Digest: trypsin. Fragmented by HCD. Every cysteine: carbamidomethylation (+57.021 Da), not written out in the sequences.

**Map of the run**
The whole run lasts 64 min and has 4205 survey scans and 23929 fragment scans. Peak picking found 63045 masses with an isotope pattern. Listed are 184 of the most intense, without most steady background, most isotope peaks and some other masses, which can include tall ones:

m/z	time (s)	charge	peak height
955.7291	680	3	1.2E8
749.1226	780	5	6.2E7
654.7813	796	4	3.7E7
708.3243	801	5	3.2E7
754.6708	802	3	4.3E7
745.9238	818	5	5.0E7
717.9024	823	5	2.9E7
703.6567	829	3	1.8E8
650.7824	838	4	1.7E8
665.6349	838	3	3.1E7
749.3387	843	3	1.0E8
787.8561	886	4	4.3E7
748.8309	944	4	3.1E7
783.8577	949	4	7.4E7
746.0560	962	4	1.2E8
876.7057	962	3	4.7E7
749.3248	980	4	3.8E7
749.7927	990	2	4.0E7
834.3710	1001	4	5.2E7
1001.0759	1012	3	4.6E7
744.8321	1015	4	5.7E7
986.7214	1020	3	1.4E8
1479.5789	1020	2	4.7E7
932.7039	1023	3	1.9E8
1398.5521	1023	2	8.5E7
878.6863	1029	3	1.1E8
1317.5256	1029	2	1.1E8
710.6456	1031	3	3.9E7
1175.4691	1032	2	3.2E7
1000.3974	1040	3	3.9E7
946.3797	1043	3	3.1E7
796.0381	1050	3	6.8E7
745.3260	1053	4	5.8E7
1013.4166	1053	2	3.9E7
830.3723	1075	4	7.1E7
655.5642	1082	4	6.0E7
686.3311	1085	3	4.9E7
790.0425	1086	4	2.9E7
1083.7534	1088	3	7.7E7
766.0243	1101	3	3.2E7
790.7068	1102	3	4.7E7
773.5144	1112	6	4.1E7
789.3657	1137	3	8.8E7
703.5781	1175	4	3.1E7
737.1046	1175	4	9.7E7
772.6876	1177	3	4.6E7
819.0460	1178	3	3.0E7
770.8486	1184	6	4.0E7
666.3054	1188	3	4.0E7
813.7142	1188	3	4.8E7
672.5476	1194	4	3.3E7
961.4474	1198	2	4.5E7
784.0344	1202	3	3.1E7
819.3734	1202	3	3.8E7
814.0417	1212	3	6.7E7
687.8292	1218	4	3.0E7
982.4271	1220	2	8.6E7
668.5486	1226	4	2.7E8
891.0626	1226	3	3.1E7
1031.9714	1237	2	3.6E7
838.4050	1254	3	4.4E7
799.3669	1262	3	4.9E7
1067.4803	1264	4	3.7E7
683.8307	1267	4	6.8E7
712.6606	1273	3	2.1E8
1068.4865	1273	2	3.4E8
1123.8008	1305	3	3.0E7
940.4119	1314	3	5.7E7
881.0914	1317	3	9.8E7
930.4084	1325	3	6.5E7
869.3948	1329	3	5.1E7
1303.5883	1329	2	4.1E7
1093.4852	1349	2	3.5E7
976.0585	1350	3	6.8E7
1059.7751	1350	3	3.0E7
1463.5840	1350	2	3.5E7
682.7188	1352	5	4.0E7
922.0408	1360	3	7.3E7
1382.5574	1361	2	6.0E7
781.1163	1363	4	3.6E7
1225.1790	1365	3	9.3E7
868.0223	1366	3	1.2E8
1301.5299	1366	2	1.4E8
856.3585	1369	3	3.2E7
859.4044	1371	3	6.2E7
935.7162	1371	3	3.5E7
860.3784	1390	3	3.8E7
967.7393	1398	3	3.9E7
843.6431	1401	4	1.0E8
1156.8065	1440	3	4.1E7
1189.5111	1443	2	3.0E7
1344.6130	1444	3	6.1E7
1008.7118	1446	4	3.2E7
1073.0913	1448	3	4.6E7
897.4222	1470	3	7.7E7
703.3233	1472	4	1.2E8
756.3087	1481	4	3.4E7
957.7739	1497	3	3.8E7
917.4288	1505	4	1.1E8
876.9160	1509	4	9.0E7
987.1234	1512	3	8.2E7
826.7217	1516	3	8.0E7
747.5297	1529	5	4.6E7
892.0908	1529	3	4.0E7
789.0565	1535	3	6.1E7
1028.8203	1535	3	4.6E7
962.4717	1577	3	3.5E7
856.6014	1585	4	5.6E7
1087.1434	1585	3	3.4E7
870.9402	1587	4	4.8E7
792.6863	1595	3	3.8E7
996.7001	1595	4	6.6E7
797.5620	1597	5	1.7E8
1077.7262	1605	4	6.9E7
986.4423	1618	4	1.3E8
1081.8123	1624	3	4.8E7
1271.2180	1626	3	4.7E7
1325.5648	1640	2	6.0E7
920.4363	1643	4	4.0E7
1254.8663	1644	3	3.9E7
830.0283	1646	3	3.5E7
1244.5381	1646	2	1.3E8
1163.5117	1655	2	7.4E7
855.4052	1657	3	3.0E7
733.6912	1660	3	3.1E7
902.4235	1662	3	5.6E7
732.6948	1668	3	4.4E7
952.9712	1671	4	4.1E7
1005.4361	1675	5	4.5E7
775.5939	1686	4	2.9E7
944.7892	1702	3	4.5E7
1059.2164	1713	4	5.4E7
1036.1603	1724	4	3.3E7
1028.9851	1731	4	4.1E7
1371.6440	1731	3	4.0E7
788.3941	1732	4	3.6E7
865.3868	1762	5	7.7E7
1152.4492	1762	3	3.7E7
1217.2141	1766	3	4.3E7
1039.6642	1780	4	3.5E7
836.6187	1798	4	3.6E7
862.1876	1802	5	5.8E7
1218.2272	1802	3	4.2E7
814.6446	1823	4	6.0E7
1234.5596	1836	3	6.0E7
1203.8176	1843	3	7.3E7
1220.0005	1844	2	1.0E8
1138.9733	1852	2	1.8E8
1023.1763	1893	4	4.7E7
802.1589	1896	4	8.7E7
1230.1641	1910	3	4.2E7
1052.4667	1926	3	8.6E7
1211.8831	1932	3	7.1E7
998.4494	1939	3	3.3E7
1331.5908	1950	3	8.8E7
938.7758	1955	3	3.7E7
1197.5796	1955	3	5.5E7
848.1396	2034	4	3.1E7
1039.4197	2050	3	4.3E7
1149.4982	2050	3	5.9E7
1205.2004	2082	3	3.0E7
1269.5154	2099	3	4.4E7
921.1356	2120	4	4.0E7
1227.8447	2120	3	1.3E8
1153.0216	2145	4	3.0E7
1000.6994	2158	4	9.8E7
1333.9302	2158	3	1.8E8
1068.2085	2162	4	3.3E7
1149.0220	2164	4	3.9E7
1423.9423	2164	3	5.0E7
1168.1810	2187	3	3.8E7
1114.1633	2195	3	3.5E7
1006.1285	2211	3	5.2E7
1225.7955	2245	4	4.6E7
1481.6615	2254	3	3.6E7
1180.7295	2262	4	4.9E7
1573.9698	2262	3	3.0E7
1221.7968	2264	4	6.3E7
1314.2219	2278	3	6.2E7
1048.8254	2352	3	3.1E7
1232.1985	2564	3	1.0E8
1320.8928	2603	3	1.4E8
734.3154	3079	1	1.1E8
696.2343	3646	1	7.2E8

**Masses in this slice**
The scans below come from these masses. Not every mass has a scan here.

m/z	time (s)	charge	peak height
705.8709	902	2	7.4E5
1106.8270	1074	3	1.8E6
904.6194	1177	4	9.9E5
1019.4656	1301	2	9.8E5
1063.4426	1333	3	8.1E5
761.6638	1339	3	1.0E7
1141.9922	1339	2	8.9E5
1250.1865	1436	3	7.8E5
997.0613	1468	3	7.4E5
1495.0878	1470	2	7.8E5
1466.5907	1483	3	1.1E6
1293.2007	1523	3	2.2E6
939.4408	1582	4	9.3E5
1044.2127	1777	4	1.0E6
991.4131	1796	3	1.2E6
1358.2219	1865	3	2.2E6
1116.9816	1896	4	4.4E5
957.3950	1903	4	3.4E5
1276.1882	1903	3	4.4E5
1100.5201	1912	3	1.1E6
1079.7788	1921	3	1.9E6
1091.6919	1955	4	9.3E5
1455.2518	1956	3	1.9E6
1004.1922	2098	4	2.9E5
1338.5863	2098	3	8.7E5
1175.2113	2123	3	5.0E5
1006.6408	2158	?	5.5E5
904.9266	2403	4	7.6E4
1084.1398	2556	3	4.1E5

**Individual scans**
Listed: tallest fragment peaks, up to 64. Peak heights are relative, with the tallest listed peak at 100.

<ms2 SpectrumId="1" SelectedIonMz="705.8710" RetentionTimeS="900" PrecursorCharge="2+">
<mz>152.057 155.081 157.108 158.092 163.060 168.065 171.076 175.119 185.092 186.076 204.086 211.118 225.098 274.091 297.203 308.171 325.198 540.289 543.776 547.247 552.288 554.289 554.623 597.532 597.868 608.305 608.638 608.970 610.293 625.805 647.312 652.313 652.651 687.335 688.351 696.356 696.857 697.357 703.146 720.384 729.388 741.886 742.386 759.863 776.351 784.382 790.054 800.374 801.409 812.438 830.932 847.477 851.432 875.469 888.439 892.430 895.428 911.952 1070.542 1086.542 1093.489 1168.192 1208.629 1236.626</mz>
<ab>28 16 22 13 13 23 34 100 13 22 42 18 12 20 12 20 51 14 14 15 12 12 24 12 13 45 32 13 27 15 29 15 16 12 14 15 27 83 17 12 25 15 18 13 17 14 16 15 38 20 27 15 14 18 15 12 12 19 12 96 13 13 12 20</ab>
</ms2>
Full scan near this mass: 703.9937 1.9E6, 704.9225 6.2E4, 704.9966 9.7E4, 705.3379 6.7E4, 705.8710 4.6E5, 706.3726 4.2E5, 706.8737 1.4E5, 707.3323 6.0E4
Assignments:
175.119 → y1 +R
801.409 → y7
888.439 → y8 +S
1086.542 → y10 +PT
543.776 → y10 2+
325.198 → b3 +PAR
875.469 → b9
1236.626 → b12 +HSH
157.108 → y1-H2O
158.092 → y1-NH3
687.335 → y6-NH3
784.382 → y7-NH3
308.171 → b3-NH3
610.293 → b12-NH3 2+
297.203 → a3
847.477 → a9
1208.629 → a12
696.857 → prec-H2O 2+
697.357 → prec-NH3 2+
Call: PARPTSPPAHSHR
Estimated confidence: moderate, 70%

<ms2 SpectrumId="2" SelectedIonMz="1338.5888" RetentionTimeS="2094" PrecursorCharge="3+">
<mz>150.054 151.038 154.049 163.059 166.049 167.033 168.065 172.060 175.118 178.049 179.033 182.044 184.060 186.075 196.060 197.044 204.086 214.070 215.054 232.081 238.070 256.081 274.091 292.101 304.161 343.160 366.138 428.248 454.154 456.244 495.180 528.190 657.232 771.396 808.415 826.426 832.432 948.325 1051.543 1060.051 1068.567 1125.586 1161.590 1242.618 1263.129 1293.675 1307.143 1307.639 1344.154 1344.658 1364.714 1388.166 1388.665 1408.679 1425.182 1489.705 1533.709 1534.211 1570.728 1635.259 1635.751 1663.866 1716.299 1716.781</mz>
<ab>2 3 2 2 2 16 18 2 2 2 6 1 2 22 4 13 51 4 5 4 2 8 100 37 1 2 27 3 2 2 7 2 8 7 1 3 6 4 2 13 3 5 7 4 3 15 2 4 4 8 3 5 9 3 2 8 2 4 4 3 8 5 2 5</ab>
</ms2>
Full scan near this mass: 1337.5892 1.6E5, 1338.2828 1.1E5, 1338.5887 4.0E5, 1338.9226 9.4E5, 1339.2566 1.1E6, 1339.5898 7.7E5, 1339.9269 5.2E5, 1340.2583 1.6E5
Assignments:
175.118 → y1 +R
304.161 → y2 +E
771.396 → y6
1068.567 → y9 +PSL
1125.586 → y10 +G
1293.675 → y12 +PA
1364.714 → y13 +A
1663.866 → y16 +PTT
832.432 → y16 2+
343.160 → b4
456.244 → b5 +L
826.426 → b9
1051.543 → b12 +PAG
808.415 → b9-H2O
428.248 → a5
168.065 → HexNAc-2H2O oxonium
186.075 → HexNAc-H2O oxonium
204.086 → HexNAc oxonium
274.091 → NeuAc-H2O oxonium
292.101 → NeuAc oxonium
366.138 → HexHexNAc oxonium
528.190 → Hex2HexNAc oxonium
657.232 → HexHexNAcNeuAc oxonium
1060.051 → Y0 2+
1161.590 → Y1 2+
Call: GLDGLPTTAPAGPSLPIQEER + O-linked sugar of composition HexNAc2Hex2NeuAc4 (+1894.646 Da) (site open)
Estimated confidence: high, 90%

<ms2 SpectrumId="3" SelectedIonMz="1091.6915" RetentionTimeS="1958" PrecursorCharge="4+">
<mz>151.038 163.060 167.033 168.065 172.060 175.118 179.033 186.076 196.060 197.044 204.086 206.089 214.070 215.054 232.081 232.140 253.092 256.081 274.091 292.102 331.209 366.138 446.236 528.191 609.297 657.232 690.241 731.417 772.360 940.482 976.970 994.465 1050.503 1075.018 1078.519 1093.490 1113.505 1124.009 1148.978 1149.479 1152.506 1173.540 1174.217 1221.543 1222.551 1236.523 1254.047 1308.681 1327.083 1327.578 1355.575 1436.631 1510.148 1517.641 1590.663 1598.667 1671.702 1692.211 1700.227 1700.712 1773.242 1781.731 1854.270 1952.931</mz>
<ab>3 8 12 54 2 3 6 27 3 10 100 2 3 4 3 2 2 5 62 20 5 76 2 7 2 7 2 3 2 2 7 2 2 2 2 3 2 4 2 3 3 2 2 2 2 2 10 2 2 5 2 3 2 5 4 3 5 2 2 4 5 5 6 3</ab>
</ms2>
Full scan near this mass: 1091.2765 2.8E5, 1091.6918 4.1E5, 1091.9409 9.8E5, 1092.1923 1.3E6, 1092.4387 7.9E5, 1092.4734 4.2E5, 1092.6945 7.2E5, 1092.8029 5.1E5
Assignments:
175.118 → y1 +R
232.140 → y2 +G
331.209 → y3 +V
446.236 → y4 +D
609.297 → y5 +Y
772.360 → y6 +Y
1221.543 → y10
168.065 → HexNAc-2H2O oxonium
186.076 → HexNAc-H2O oxonium
204.086 → HexNAc oxonium
274.091 → NeuAc-H2O oxonium
292.102 → NeuAc oxonium
366.138 → HexHexNAc oxonium
528.191 → Hex2HexNAc oxonium
657.232 → HexHexNAcNeuAc oxonium
1152.506 → Y0 2+
1254.047 → Y1 2+
1327.083 → Y1+Fuc 2+
1355.575 → Y2 2+
1598.667 → Y5 2+
253.092 → HD internal
1222.551 → y10 M+1
1327.578 → Y1+Fuc 2+ M+1
Call: LPHDCFQN[Glycan:HexNAc4Hex5Fuc1NeuAc1]ATNSFYYDVGR
Estimated confidence: high, 90%

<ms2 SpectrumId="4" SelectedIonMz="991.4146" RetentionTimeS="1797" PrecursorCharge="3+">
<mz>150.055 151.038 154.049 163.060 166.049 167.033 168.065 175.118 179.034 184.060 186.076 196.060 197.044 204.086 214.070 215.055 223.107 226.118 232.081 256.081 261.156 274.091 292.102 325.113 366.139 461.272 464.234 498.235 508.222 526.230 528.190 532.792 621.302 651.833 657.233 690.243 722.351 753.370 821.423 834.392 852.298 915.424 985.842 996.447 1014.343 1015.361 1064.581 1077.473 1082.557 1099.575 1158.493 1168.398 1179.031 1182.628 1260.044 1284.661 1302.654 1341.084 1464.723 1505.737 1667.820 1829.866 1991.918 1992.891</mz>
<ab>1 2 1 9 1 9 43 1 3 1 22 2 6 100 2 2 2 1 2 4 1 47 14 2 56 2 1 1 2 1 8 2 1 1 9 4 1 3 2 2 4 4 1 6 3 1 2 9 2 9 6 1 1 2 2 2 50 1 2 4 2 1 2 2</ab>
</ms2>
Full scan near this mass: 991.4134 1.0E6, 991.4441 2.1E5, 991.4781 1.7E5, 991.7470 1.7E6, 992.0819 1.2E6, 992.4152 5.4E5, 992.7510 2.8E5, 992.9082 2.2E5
Assignments:
261.156 → y2 +NK
461.272 → y4 +TV
526.230 → b5
508.222 → b5-H2O
621.302 → b6-H2O
722.351 → b7-H2O
821.423 → b8-H2O
223.107 → a2
498.235 → a5
168.065 → HexNAc-2H2O oxonium
186.076 → HexNAc-H2O oxonium
204.086 → HexNAc oxonium
274.091 → NeuAc-H2O oxonium
292.102 → NeuAc oxonium
366.139 → HexHexNAc oxonium
528.190 → Hex2HexNAc oxonium
651.833 → Y1 2+
657.233 → HexHexNAcNeuAc oxonium
753.370 → Y2 2+
834.392 → Y3 2+
915.424 → Y4 2+
996.447 → Y5 2+
1099.575 → Y0
1302.654 → Y1
1505.737 → Y2
1667.820 → Y3
1829.866 → Y4
1991.918 → Y5
Call: SYAGFLTVN[Glycan:HexNAc3Hex6NeuAc1]K
Estimated confidence: high, 90%

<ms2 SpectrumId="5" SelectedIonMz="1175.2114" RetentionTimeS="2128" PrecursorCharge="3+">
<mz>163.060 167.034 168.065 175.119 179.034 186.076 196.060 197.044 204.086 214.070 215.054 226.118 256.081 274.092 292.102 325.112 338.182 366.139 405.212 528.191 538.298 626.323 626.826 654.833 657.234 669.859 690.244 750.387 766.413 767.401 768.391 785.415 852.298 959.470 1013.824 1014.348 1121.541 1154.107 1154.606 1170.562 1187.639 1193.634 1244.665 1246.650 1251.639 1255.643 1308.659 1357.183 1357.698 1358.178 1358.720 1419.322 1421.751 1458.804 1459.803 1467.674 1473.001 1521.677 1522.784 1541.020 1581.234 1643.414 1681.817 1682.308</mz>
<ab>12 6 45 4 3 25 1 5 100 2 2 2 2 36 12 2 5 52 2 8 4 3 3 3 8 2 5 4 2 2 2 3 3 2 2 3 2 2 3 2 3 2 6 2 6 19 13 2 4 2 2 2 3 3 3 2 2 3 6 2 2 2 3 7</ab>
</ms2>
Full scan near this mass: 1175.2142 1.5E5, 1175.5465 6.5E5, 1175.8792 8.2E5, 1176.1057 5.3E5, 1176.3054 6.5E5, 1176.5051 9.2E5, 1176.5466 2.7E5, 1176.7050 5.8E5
Assignments:
175.119 → y1 +R
338.182 → y2 +Y
538.298 → y4 +TV
766.413 → y6 +EV
1251.639 → y10
626.323 → y10 2+
1308.659 → y11 +G
654.833 → y11 2+
1421.751 → y12 +L
1522.784 → y13 +T
785.415 → b8
1187.639 → y10-CH4SO
1244.665 → y11-CH4SO
767.401 → b8-H2O
768.391 → b8-NH3
168.065 → HexNAc-2H2O oxonium
186.076 → HexNAc-H2O oxonium
204.086 → HexNAc oxonium
366.139 → HexHexNAc oxonium
528.191 → Hex2HexNAc oxonium
1154.107 → Y0 2+
1255.643 → Y1 2+
1357.183 → Y2 2+
226.118 → PQ internal
626.826 → y10 2+ M+1
1154.606 → Y0 2+ M+1
Call: VSVNTANVTLGPQLM[Oxidation]EVTVYR with an N-glycan of about 1216 Da, composition not settled
Estimated confidence: high, 90%

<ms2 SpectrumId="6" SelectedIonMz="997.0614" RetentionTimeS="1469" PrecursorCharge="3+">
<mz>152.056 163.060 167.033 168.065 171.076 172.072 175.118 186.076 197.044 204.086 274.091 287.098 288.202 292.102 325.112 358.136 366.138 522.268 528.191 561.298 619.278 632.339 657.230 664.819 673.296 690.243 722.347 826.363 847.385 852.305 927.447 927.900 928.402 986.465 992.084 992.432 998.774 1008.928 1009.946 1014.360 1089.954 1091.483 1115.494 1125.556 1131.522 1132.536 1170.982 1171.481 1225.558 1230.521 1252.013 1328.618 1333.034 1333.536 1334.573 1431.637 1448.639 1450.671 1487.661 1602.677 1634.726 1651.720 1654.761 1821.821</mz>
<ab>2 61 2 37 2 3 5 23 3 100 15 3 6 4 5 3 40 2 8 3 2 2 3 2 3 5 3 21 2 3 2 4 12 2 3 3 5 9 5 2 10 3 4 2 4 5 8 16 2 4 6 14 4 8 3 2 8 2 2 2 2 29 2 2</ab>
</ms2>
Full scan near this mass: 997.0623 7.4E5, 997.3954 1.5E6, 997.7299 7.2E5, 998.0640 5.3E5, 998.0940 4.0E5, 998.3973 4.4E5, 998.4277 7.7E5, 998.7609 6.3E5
Assignments:
561.298 → y5
172.072 → b2 +NG
287.098 → b3 +D
358.136 → b4 +A
168.065 → HexNAc-2H2O oxonium
186.076 → HexNAc-H2O oxonium
204.086 → HexNAc oxonium
366.138 → HexHexNAc oxonium
528.191 → Hex2HexNAc oxonium
826.363 → Y1 2+
927.900 → Y2 2+
1008.928 → Y3 2+
1089.954 → Y4 2+
1170.982 → Y5 2+
1448.639 → Y0
1651.720 → Y1
1171.481 → Y5 2+ M+1
Call: NGDAYGFYNNSVK plus an N-glycan near 1541 Da; its composition is open
Estimated confidence: high, 90%

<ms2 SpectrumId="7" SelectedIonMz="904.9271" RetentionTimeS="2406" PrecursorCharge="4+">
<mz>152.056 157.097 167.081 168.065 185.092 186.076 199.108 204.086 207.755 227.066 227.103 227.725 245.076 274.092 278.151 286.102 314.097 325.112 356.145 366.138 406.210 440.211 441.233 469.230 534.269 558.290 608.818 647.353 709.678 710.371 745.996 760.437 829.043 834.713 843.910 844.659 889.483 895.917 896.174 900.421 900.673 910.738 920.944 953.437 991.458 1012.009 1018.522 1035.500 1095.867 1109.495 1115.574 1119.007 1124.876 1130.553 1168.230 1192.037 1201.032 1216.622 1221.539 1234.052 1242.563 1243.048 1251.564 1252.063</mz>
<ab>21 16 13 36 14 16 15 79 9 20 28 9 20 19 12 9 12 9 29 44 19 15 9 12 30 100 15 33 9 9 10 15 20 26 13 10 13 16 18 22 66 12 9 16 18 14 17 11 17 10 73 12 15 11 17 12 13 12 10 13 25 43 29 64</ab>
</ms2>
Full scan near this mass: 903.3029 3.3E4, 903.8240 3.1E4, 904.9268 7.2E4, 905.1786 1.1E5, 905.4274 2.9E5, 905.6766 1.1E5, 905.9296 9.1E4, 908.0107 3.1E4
Assignments:
278.151 → y2 +MK
406.210 → y3 +Q
534.269 → y4 +Q
647.353 → y5 +L
760.437 → y6 +L
889.483 → y7 +E
1018.522 → y8 +E
1115.574 → y9 +P
558.290 → y9 2+
1216.622 → y10 +T
608.818 → y10 2+
1095.867 → y30 3+
1124.876 → y31 3+ +S
843.910 → y31 4+
245.076 → b2 +ED
1201.032 → b23 2+
1251.564 → b24 2+ +T
834.713 → b24 3+
1012.009 → y17-H2O 2+
227.066 → b2-H2O
314.097 → b3-H2O
1192.037 → b23-H2O 2+
1242.563 → b24-H2O 2+
1243.048 → b24-NH3 2+
900.421 → prec-H2O 4+
900.673 → prec-NH3 4+
157.097 → SP-CO internal
167.081 → SP-H2O internal
185.092 → SP internal
199.108 → TP internal
227.103 → PE internal
356.145 → PEE internal
440.211 → PNLD internal
469.230 → PEEL internal
710.371 → PEELLQ internal
1252.063 → b24 2+ M+1
Call: EDSPSESTGNGPPHLAHPNLDTFTPEELLQQMK
Estimated confidence: high, 90%

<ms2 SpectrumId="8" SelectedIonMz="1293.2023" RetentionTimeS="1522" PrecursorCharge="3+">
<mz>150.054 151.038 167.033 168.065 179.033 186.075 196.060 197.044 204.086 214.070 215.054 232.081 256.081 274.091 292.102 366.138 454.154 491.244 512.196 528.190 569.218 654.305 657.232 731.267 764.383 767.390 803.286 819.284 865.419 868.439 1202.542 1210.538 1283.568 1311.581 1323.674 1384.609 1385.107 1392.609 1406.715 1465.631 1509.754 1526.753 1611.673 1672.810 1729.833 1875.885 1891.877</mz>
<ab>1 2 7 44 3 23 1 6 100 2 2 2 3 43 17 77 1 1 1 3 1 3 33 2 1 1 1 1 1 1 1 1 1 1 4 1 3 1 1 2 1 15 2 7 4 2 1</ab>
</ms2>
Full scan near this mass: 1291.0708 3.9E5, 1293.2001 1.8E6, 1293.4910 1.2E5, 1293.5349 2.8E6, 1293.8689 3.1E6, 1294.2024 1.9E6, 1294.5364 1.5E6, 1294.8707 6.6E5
Assignments:
491.244 → y4
654.305 → y5 +Y
767.390 → y6 +L
868.439 → y7 +T
168.065 → HexNAc-2H2O oxonium
186.075 → HexNAc-H2O oxonium
204.086 → HexNAc oxonium
274.091 → NeuAc-H2O oxonium
292.102 → NeuAc oxonium
366.138 → HexHexNAc oxonium
512.196 → HexHexNAcFuc oxonium
528.190 → Hex2HexNAc oxonium
657.232 → HexHexNAcNeuAc oxonium
865.419 → Y2 2+
1323.674 → Y0
1526.753 → Y1
1672.810 → Y1+Fuc
1729.833 → Y2
1875.885 → Y2+Fuc
1891.877 → Y3
Call: IVN[Glycan:HexNAc5Hex5Fuc1NeuAc2]ETLYENTK
Estimated confidence: high, 90%

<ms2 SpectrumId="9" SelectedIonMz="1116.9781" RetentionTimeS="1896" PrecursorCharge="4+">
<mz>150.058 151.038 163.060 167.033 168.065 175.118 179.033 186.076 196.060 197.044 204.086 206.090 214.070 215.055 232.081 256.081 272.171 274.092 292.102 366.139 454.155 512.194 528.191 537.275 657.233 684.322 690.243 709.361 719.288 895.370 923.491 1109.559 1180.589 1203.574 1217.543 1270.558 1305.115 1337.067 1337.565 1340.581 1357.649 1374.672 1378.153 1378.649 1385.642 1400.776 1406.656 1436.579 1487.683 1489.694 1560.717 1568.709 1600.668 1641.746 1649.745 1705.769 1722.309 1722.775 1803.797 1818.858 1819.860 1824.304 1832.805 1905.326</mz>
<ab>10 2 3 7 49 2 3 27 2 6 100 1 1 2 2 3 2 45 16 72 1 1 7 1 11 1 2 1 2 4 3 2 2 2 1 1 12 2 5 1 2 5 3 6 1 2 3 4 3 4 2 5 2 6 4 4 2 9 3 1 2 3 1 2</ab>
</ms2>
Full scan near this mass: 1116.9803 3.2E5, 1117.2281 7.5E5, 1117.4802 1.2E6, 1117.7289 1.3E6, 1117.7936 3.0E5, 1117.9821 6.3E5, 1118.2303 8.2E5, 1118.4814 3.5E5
Assignments: none
Call: none found

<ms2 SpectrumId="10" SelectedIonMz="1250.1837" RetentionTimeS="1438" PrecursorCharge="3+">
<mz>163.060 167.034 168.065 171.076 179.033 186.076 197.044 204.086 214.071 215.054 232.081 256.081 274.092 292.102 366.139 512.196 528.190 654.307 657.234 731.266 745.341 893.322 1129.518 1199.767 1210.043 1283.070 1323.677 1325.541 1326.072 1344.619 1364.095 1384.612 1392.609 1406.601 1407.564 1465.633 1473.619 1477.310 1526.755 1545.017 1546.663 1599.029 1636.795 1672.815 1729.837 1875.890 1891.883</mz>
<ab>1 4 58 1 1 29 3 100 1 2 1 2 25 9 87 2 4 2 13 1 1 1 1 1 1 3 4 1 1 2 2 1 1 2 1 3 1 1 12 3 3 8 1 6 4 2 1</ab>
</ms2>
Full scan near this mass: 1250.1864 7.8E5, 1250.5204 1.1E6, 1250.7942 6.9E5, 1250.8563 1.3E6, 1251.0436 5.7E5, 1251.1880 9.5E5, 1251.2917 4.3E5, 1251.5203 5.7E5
Assignments: none
Call: not identified

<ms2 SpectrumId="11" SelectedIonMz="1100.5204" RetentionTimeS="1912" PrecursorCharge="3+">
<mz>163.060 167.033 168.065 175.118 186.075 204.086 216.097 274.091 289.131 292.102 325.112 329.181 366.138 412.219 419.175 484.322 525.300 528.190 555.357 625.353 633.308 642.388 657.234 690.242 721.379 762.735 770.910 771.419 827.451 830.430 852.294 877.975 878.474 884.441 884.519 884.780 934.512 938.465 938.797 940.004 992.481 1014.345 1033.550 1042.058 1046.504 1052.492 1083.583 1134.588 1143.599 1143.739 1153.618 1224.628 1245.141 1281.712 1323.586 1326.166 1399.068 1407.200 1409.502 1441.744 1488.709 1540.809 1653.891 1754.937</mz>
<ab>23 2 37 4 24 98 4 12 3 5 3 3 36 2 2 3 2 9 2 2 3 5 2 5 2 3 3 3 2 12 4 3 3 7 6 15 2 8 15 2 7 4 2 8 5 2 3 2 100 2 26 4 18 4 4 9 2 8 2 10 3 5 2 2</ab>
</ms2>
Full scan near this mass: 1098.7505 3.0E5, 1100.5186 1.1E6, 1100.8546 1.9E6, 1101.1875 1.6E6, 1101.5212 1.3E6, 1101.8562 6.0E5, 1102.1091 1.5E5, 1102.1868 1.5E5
Assignments:
175.118 → y1 +R
484.322 → y4 +PVL
555.357 → y5 +A
884.519 → y8 +LES
1153.618 → y11 +PGD
1281.712 → y12 +K
1540.809 → y14 +VC
770.910 → y14 2+
1653.891 → y15 +L
827.451 → y15 2+
1754.937 → y16 +T
877.975 → y16 2+
934.512 → y17 2+ +I
216.097 → b2 +TN
329.181 → b3 +I
1441.744 → b13
412.219 → b4-H2O
525.300 → b5-H2O
625.353 → b6-NH3
168.065 → HexNAc-2H2O oxonium
186.075 → HexNAc-H2O oxonium
204.086 → HexNAc oxonium
366.138 → HexHexNAc oxonium
528.190 → Hex2HexNAc oxonium
762.735 → Y1 3+
830.430 → Y2 3+
884.441 → Y3 3+
938.465 → Y4 3+
992.481 → Y5 3+
1042.058 → Y0 2+
1143.599 → Y1 2+
1245.141 → Y2 2+
1326.166 → Y3 2+
1407.200 → Y4 2+
289.131 → CK internal
878.474 → y16 2+ M+1
884.780 → Y3 3+ M+1
938.797 → Y4 3+ M+1
Call: TNITLVCKPGDLESAPVLR plus an N-glycan near 1216 Da; its composition is open
Estimated confidence: high, 90%

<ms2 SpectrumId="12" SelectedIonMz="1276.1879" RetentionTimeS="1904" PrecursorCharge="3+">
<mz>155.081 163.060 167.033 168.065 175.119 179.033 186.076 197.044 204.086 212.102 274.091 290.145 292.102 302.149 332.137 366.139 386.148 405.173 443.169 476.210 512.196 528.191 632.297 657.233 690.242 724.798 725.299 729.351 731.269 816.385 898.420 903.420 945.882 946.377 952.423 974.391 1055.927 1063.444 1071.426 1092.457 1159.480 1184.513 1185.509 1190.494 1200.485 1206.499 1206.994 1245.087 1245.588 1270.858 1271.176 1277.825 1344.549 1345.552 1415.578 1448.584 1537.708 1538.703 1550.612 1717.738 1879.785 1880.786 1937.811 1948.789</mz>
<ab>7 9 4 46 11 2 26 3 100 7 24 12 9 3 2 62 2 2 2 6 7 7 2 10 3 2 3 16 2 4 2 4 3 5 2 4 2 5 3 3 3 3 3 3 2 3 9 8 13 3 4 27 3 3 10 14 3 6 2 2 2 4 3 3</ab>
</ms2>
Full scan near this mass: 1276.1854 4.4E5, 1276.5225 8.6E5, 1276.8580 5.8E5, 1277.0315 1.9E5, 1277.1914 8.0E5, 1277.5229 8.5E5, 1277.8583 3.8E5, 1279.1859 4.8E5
Assignments:
175.119 → y1 +R
290.145 → y2 +D
405.173 → y3 +D
476.210 → y4 +A
632.297 → y6 +GV
729.351 → y7 +P
816.385 → y8 +S
903.420 → y9 +S
1063.444 → y10 +C
1448.584 → y13 +PCQ
724.798 → y13 2+
945.882 → y17 2+
974.391 → y18 2+ +G
1055.927 → y19 2+ +Y
1206.499 → y22 2+ +PGF
212.102 → b2 +PN
1071.426 → b9
1184.513 → b10 +L
1344.549 → b11 +C
1415.578 → b12 +A
1879.785 → b16
302.149 → PGF internal
386.148 → CQP internal
443.169 → PGCQ internal
725.299 → y13 2+ M+1
946.377 → y17 2+ M+1
1185.509 → b10 M+1
1206.994 → y22 2+ M+1
1345.552 → b11 M+1
1880.786 → b16 M+1
Call: PNFQGTHCELCAPGFYGPGCQPCQCSSPGVADDR
Estimated confidence: very high, 99%

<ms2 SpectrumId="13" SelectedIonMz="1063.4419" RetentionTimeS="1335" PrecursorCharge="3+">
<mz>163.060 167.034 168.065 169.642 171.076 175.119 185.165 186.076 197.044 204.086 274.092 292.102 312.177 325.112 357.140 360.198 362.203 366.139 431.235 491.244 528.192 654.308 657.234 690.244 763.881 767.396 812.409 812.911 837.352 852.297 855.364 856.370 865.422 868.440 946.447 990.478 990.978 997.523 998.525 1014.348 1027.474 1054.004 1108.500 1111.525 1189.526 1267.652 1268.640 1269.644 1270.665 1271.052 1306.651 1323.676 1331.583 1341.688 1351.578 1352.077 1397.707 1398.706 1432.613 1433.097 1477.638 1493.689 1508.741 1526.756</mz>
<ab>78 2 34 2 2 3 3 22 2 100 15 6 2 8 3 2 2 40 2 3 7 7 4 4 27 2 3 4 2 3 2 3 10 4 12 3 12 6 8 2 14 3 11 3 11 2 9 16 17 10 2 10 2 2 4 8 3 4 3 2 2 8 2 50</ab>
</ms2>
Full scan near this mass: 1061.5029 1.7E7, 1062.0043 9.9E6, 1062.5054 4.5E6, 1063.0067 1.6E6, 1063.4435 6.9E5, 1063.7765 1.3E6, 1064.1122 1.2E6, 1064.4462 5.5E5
Assignments:
362.203 → y3 +NTK
491.244 → y4 +E
654.308 → y5 +Y
767.396 → y6 +L
868.440 → y7 +T
1111.525 → y9 +NE
185.165 → a2
168.065 → HexNAc-2H2O oxonium
186.076 → HexNAc-H2O oxonium
204.086 → HexNAc oxonium
366.139 → HexHexNAc oxonium
528.192 → Hex2HexNAc oxonium
763.881 → Y1 2+
865.422 → Y2 2+
946.447 → Y3 2+
1027.474 → Y4 2+
1108.500 → Y5 2+
1323.676 → Y0
1526.756 → Y1
Call: IVNETLYENTK, glycosylated (about 1865 Da of glycan, composition uncertain)
Estimated confidence: high, 90%

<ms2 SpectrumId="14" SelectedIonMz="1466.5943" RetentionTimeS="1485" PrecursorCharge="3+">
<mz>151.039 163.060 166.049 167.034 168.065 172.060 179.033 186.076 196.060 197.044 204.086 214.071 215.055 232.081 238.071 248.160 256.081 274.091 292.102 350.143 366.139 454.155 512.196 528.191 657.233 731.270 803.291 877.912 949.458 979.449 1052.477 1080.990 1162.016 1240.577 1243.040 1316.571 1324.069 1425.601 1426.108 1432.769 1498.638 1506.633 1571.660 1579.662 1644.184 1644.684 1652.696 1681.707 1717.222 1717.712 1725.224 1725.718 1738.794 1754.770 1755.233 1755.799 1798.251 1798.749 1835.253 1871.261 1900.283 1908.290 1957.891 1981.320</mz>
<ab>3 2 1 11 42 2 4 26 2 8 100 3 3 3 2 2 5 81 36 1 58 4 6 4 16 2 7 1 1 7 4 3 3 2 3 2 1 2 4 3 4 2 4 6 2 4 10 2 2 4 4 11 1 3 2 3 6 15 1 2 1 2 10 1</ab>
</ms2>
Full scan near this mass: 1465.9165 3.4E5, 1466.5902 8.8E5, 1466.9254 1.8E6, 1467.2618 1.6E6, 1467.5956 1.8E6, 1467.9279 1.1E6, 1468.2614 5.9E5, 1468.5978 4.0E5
Assignments:
248.160 → y2 +TK
949.458 → y7
1240.577 → y9 +YQ
168.065 → HexNAc-2H2O oxonium
186.076 → HexNAc-H2O oxonium
204.086 → HexNAc oxonium
274.091 → NeuAc-H2O oxonium
292.102 → NeuAc oxonium
366.139 → HexHexNAc oxonium
512.196 → HexHexNAcFuc oxonium
528.191 → Hex2HexNAc oxonium
657.233 → HexHexNAcNeuAc oxonium
877.912 → Y0 2+
979.449 → Y1 2+
1052.477 → Y1+Fuc 2+
1080.990 → Y2 2+
1162.016 → Y3 2+
1243.040 → Y4 2+
1324.069 → Y5 2+
1957.891 → Y1
Call: GN[Glycan:HexNAc4Hex5Fuc1NeuAc3]ITEYQCHQYITK as its M+1 isotope
Estimated confidence: high, 90%

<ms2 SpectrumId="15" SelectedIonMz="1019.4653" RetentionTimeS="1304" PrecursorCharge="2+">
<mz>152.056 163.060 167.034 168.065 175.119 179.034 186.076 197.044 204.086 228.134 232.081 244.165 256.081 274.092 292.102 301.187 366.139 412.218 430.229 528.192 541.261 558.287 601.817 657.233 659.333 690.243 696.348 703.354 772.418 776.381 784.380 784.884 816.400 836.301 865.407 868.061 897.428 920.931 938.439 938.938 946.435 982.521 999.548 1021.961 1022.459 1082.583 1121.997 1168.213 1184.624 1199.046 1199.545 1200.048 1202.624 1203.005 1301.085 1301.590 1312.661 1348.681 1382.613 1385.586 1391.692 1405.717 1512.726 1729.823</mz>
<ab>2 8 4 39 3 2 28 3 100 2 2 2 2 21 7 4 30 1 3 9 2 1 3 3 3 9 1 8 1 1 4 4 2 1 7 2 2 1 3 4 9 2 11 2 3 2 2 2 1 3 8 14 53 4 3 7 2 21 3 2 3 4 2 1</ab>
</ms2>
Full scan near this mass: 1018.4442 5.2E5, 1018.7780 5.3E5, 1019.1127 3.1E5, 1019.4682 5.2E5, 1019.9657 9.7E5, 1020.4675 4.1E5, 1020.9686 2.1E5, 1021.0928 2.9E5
Assignments:
244.165 → y2 +PK
301.187 → y3 +G
430.229 → y4 +E
558.287 → y5 +Q
659.333 → y6 +T
772.418 → y7 +I
228.134 → b2 +LN
412.218 → y4-H2O
541.261 → y5-NH3
168.065 → HexNAc-2H2O oxonium
186.076 → HexNAc-H2O oxonium
204.086 → HexNAc oxonium
366.139 → HexHexNAc oxonium
528.192 → Hex2HexNAc oxonium
601.817 → Y1 2+
703.354 → Y2 2+
776.381 → Y2+Fuc 2+
784.380 → Y3 2+
865.407 → Y4 2+
946.435 → Y5 2+
999.548 → Y0
1202.624 → Y1
1348.681 → Y1+Fuc
1729.823 → Y4
784.884 → Y3 2+ M+1
Call: LNITQEGPK with an N-glycan of about 1038 Da, composition not settled
Estimated confidence: high, 90%

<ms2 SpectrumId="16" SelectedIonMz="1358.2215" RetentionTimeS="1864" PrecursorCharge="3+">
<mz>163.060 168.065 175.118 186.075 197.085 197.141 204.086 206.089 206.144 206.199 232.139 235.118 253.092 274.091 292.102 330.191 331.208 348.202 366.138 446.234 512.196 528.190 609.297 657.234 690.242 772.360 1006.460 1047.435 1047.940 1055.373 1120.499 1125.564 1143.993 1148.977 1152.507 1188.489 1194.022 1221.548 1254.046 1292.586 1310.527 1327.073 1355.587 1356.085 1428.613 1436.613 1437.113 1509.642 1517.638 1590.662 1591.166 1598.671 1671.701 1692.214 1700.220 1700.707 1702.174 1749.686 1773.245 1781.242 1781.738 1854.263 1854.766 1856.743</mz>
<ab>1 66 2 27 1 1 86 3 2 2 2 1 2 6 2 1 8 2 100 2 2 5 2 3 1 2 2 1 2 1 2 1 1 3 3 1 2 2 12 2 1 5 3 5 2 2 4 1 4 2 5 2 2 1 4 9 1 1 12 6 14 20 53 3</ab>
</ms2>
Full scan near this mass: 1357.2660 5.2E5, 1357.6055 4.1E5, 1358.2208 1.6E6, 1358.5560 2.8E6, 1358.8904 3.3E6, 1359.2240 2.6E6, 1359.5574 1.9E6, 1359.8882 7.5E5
Assignments:
175.118 → y1 +R
232.139 → y2 +G
331.208 → y3 +V
446.234 → y4 +D
609.297 → y5 +Y
772.360 → y6 +Y
1006.460 → y8 +SF
1120.499 → y9 +N
1221.548 → y10 +T
1292.586 → y11 +A
1047.435 → y17 2+
348.202 → b3 +LPH
330.191 → b3-H2O
168.065 → HexNAc-2H2O oxonium
186.075 → HexNAc-H2O oxonium
204.086 → HexNAc oxonium
366.138 → HexHexNAc oxonium
512.196 → HexHexNAcFuc oxonium
528.190 → Hex2HexNAc oxonium
1152.507 → Y0 2+
1254.046 → Y1 2+
1327.073 → Y1+Fuc 2+
1355.587 → Y2 2+
1428.613 → Y2+Fuc 2+
1436.613 → Y3 2+
1598.671 → Y5 2+
235.118 → PH internal
253.092 → HD internal
1047.940 → y17 2+ M+1
1356.085 → Y2 2+ M+1
1437.113 → Y3 2+ M+1
Call: LPHDCFQNATNSFYYDVGR with an N-glycan of about 1769 Da, composition not settled
Estimated confidence: high, 90%

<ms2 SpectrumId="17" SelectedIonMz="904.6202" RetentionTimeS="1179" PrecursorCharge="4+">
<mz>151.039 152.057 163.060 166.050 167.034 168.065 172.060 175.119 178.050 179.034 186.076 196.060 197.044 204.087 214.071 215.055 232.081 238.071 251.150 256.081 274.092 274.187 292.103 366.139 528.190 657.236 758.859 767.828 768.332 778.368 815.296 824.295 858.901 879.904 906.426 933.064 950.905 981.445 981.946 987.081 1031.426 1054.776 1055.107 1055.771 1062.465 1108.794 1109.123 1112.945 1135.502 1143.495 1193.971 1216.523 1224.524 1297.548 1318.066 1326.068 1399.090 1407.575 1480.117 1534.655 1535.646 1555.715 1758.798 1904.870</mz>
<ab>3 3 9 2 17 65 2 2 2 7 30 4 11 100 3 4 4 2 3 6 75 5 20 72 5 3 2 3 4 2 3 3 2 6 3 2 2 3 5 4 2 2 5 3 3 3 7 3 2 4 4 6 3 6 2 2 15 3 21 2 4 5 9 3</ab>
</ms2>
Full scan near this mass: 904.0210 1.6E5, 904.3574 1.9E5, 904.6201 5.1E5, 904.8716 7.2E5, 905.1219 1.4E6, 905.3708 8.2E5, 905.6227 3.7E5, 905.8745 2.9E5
Assignments: none
Call: no peptide assigned

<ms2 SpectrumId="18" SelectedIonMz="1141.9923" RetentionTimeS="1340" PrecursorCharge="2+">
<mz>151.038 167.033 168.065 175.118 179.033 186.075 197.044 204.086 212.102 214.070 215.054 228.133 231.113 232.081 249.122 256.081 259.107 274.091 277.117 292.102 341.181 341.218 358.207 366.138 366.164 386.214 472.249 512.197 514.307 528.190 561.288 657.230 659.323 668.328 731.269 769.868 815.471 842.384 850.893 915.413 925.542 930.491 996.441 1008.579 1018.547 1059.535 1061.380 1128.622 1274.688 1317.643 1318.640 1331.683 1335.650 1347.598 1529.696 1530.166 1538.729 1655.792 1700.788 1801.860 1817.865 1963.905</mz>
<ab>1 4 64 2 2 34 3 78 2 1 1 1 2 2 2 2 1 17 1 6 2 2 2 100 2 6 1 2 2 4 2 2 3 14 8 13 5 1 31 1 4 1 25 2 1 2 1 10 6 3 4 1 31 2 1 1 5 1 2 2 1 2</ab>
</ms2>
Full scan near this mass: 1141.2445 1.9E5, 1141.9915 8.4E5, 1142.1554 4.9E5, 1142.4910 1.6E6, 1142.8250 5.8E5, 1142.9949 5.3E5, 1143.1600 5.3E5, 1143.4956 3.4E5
Assignments:
175.118 → y1 +R
386.214 → y3 +PN
514.307 → y4 +K
815.471 → y7 +STL
930.491 → y8 +D
1059.535 → y9 +E
277.117 → b2 +EF
259.107 → b2-H2O
249.122 → a2
168.065 → HexNAc-2H2O oxonium
186.075 → HexNAc-H2O oxonium
204.086 → HexNAc oxonium
274.091 → NeuAc-H2O oxonium
292.102 → NeuAc oxonium
366.138 → HexHexNAc oxonium
657.230 → HexHexNAcNeuAc oxonium
668.328 → Y0 2+
769.868 → Y1 2+
1335.650 → Y0
1538.729 → Y1
212.102 → PN internal
Call: EFEDSTLKPNR plus O-linked sugar of composition HexNAc1Hex1NeuAc2 (+947.323 Da), site not determined
Estimated confidence: high, 90%

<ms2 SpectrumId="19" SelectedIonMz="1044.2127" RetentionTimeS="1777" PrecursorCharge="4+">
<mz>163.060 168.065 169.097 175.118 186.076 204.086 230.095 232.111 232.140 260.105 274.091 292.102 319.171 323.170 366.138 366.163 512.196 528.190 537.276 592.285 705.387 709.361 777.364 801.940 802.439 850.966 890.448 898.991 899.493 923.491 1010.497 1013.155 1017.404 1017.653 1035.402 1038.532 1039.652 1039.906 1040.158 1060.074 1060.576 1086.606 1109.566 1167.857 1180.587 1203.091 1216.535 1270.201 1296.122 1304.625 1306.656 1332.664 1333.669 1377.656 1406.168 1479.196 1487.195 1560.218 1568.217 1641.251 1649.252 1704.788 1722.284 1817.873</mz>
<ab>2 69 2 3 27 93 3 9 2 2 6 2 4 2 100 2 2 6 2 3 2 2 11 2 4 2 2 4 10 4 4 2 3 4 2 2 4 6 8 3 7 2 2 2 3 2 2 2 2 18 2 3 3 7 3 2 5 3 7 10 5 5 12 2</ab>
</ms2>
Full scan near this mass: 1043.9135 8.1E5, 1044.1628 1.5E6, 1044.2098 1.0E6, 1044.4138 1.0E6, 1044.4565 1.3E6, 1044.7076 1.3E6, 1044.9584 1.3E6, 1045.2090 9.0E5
Assignments:
175.118 → y1 +R
537.276 → y4 +TNF
709.361 → y6 +TA
923.491 → y8 +TL
1180.587 → y11 +AAD
1704.788 → y16
1817.873 → y17 +I
168.065 → HexNAc-2H2O oxonium
186.076 → HexNAc-H2O oxonium
204.086 → HexNAc oxonium
366.138 → HexHexNAc oxonium
512.196 → HexHexNAcFuc oxonium
528.190 → Hex2HexNAc oxonium
1203.091 → Y0 2+
1304.625 → Y1 2+
1377.656 → Y1+Fuc 2+
1406.168 → Y2 2+
1479.196 → Y2+Fuc 2+
1487.195 → Y3 2+
1568.217 → Y4 2+
1649.252 → Y5 2+
Call: GNTTTLISENGHAADTLTATNFR plus an N-glycan near 1769 Da; its composition is open
Estimated confidence: high, 90%

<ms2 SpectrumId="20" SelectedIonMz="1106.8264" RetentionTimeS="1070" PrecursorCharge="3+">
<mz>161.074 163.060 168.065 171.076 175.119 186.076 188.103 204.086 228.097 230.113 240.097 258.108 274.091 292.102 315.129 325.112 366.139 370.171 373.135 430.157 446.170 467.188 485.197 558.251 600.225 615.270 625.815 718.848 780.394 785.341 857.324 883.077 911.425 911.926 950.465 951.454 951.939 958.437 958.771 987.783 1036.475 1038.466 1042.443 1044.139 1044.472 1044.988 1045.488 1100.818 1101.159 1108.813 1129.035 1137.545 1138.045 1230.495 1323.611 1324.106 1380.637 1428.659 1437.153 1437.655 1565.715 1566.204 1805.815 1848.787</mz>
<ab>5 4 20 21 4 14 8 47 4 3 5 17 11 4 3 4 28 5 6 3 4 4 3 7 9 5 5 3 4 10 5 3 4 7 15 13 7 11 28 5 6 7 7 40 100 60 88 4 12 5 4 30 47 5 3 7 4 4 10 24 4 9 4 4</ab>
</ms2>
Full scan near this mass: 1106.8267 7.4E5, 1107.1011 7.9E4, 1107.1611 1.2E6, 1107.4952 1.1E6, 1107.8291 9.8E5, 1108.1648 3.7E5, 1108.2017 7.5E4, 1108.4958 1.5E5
Assignments:
175.119 → y1 +R
780.394 → y8
950.465 → y10 +P[Oxidation]G
625.815 → y13 2+ +SGR
718.848 → y15 2+ +GE
911.425 → y19 2+
1044.988 → y22 2+ +P[Oxidation]GP
1137.545 → y24 2+ +GK
1323.611 → y28 2+
1380.637 → y30 2+ +GG
1437.153 → y31 2+ +P[Oxidation]
1565.715 → y34 2+ +P[Oxidation]GS
1044.139 → y34 3+
446.170 → b5
1230.495 → b14
1036.475 → y22-NH3 2+
1129.035 → y24-NH3 2+
161.074 → a2
1100.818 → prec-H2O 3+
1101.159 → prec-NH3 3+
228.097 → P[Oxidation]GG internal
240.097 → P[Oxidation]GS-H2O internal
258.108 → P[Oxidation]GS internal
315.129 → QGE internal
373.135 → P[Oxidation]GSD internal
430.157 → P[Oxidation]GSDG internal
485.197 → P[Oxidation]GSP[Oxidation]GG internal
558.251 → P[Oxidation]GSDGK internal
911.926 → y19 2+ M+1
1044.472 → y34 3+ M+1
1045.488 → y22 2+ M+1
1138.045 → y24 2+ M+1
1324.106 → y28 2+ M+1
1437.655 → y31 2+ M+1
1566.204 → y34 2+ M+1
Call: GMP[Oxidation]GSP[Oxidation]GGP[Oxidation]GSDGKP[Oxidation]GPP[Oxidation]GSQGESGRP[Oxidation]GPP[Oxidation]GPSGPR
Estimated confidence: low, 40%

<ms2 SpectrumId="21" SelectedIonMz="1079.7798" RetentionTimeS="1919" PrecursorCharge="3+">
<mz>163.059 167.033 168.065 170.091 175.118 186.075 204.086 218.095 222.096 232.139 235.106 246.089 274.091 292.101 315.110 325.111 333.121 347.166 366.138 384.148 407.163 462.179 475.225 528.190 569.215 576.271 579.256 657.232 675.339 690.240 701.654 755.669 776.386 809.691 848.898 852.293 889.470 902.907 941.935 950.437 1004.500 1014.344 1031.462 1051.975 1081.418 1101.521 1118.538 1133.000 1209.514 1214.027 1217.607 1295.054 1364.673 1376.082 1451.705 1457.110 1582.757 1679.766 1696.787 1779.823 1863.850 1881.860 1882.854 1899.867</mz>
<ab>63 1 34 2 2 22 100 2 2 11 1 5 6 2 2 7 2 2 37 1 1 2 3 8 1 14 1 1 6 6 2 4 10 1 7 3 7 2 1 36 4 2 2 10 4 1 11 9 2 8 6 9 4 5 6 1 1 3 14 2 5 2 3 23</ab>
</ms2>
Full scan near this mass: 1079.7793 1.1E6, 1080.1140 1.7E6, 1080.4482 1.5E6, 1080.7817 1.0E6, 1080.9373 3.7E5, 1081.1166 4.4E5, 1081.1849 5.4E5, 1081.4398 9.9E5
Assignments:
175.118 → y1 +R
232.139 → y2 +G
347.166 → y3 +D
475.225 → y4 +Q
576.271 → y5 +T
675.339 → y6 +V
776.386 → y7 +T
889.470 → y8 +L
1004.500 → y9 +D
1118.538 → y10 +N
1217.607 → y11 +V
1364.673 → y12 +F
1451.705 → y13 +S
1582.757 → y14 +M
246.089 → b2 +NM
333.121 → b3 +S
579.256 → b5 +FV
1101.521 → y10-NH3
315.110 → b3-H2O
462.179 → b4-H2O
218.095 → a2
168.065 → HexNAc-2H2O oxonium
186.075 → HexNAc-H2O oxonium
204.086 → HexNAc oxonium
366.138 → HexHexNAc oxonium
528.190 → Hex2HexNAc oxonium
701.654 → Y2 3+
755.669 → Y3 3+
809.691 → Y4 3+
848.898 → Y0 2+
950.437 → Y1 2+
1051.975 → Y2 2+
1133.000 → Y3 2+
1214.027 → Y4 2+
1295.054 → Y5 2+
1696.787 → Y0
1899.867 → Y1
235.106 → SF internal
Call: NMSFVNDLTVTQDGR carrying about 1541 Da of N-glycan of unsettled composition
Estimated confidence: high, 90%

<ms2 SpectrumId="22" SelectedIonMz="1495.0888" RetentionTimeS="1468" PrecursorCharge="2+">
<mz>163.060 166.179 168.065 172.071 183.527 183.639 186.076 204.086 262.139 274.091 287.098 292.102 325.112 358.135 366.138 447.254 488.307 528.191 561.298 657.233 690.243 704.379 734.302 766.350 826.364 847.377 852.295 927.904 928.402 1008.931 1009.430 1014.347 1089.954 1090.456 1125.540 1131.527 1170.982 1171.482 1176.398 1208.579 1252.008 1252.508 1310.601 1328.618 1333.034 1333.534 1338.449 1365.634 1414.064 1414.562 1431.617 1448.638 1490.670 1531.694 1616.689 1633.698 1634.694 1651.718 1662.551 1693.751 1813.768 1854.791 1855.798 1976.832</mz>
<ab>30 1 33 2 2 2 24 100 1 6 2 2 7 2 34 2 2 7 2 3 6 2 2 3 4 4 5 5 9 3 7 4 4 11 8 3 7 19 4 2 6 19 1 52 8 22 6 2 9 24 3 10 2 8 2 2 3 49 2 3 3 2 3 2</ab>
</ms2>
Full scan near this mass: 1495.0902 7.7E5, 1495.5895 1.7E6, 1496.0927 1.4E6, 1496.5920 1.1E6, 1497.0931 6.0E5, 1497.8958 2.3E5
Assignments:
447.254 → y4
561.298 → y5 +N
172.071 → b2 +NG
287.098 → b3 +D
358.135 → b4 +A
168.065 → HexNAc-2H2O oxonium
186.076 → HexNAc-H2O oxonium
204.086 → HexNAc oxonium
366.138 → HexHexNAc oxonium
528.191 → Hex2HexNAc oxonium
826.364 → Y1 2+
927.904 → Y2 2+
1008.931 → Y3 2+
1089.954 → Y4 2+
1170.982 → Y5 2+
1448.638 → Y0
1651.718 → Y1
1854.791 → Y2
928.402 → Y2 2+ M+1
1009.430 → Y3 2+ M+1
1855.798 → Y2 M+1
Call: NGDAYGFYNNSVK plus an N-glycan near 1541 Da; its composition is open
Estimated confidence: high, 90%

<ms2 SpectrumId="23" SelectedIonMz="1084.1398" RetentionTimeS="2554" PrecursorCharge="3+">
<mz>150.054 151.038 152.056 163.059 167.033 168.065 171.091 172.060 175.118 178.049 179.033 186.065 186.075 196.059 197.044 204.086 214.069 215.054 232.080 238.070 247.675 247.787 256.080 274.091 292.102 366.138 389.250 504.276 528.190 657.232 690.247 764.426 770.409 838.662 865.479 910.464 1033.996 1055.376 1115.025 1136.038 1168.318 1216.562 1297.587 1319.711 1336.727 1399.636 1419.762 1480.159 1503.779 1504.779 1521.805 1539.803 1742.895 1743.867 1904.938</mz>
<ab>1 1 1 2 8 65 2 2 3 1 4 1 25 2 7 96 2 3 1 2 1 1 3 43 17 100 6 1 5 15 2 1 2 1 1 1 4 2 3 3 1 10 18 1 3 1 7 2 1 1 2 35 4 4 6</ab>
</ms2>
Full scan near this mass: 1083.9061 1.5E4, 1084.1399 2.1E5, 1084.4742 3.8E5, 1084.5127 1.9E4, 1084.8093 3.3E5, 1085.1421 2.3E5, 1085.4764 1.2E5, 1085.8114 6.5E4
Assignments:
175.118 → y1 +R
389.250 → y3 +LT
504.276 → y4 +D
764.426 → y6 +FL
865.479 → y7 +T
168.065 → HexNAc-2H2O oxonium
186.075 → HexNAc-H2O oxonium
204.086 → HexNAc oxonium
274.091 → NeuAc-H2O oxonium
292.102 → NeuAc oxonium
366.138 → HexHexNAc oxonium
528.190 → Hex2HexNAc oxonium
657.232 → HexHexNAcNeuAc oxonium
770.409 → Y1 2+
1033.996 → Y4 2+
1115.025 → Y5 2+
1336.727 → Y0
1539.803 → Y1
1742.895 → Y2
1904.938 → Y3
Call: LMN[Glycan:HexNAc4Hex5NeuAc1]LTFLDLTR
Estimated confidence: high, 90%

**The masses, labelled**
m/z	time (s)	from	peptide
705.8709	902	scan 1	PARPTSPPAHSHR (uncertain)
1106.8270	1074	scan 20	GMP[Oxidation]GSP[Oxidation]GGP[Oxidation]GSDGKP[Oxidation]GPP[Oxidation]GSQGESGRP[Oxidation]GPP[Oxidation]GPSGPR (only a guess)
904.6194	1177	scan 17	unknown
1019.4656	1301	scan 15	LNITQEGPK, glycosylated (about 1038 Da of glycan, composition uncertain)
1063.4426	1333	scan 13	IVNETLYENTK carrying about 1865 Da of N-glycan of unsettled composition
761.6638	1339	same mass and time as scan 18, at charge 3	EFEDSTLKPNR and O-linked sugar of composition HexNAc1Hex1NeuAc2 (+947.323 Da), position not fixed by the fragments
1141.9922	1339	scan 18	EFEDSTLKPNR, carrying O-linked sugar of composition HexNAc1Hex1NeuAc2 (+947.323 Da) at an undetermined site
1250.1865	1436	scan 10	unknown
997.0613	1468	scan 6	NGDAYGFYNNSVK carrying about 1541 Da of N-glycan of unsettled composition
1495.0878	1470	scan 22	NGDAYGFYNNSVK with an N-glycan of about 1541 Da, composition not settled
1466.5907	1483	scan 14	GN[Glycan:HexNAc4Hex5Fuc1NeuAc3]ITEYQCHQYITK as its M+1 isotope
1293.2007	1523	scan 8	IVN[Glycan:HexNAc5Hex5Fuc1NeuAc2]ETLYENTK
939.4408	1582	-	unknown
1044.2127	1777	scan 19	GNTTTLISENGHAADTLTATNFR plus an N-glycan near 1769 Da; its composition is open
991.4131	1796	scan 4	SYAGFLTVN[Glycan:HexNAc3Hex6NeuAc1]K
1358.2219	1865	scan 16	LPHDCFQNATNSFYYDVGR plus an N-glycan near 1769 Da; its composition is open
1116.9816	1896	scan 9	unknown
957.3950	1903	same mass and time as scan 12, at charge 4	PNFQGTHCELCAPGFYGPGCQPCQCSSPGVADDR
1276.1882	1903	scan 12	PNFQGTHCELCAPGFYGPGCQPCQCSSPGVADDR
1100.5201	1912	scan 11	TNITLVCKPGDLESAPVLR plus an N-glycan near 1216 Da; its composition is open
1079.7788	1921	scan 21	NMSFVNDLTVTQDGR plus an N-glycan near 1541 Da; its composition is open
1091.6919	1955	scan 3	LPHDCFQN[Glycan:HexNAc4Hex5Fuc1NeuAc1]ATNSFYYDVGR
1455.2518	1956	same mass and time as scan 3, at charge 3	LPHDCFQN[Glycan:HexNAc4Hex5Fuc1NeuAc1]ATNSFYYDVGR
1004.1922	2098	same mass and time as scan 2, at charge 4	GLDGLPTTAPAGPSLPIQEER with O-linked sugar of composition HexNAc2Hex2NeuAc4 (+1894.646 Da); the site is not settled
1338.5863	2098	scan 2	GLDGLPTTAPAGPSLPIQEER + O-linked sugar of composition HexNAc2Hex2NeuAc4 (+1894.646 Da) (site open)
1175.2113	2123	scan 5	VSVNTANVTLGPQLM[Oxidation]EVTVYR carrying about 1216 Da of N-glycan of unsettled composition
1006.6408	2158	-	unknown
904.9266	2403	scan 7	EDSPSESTGNGPPHLAHPNLDTFTPEELLQQMK
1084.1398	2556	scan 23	LMN[Glycan:HexNAc4Hex5NeuAc1]LTFLDLTR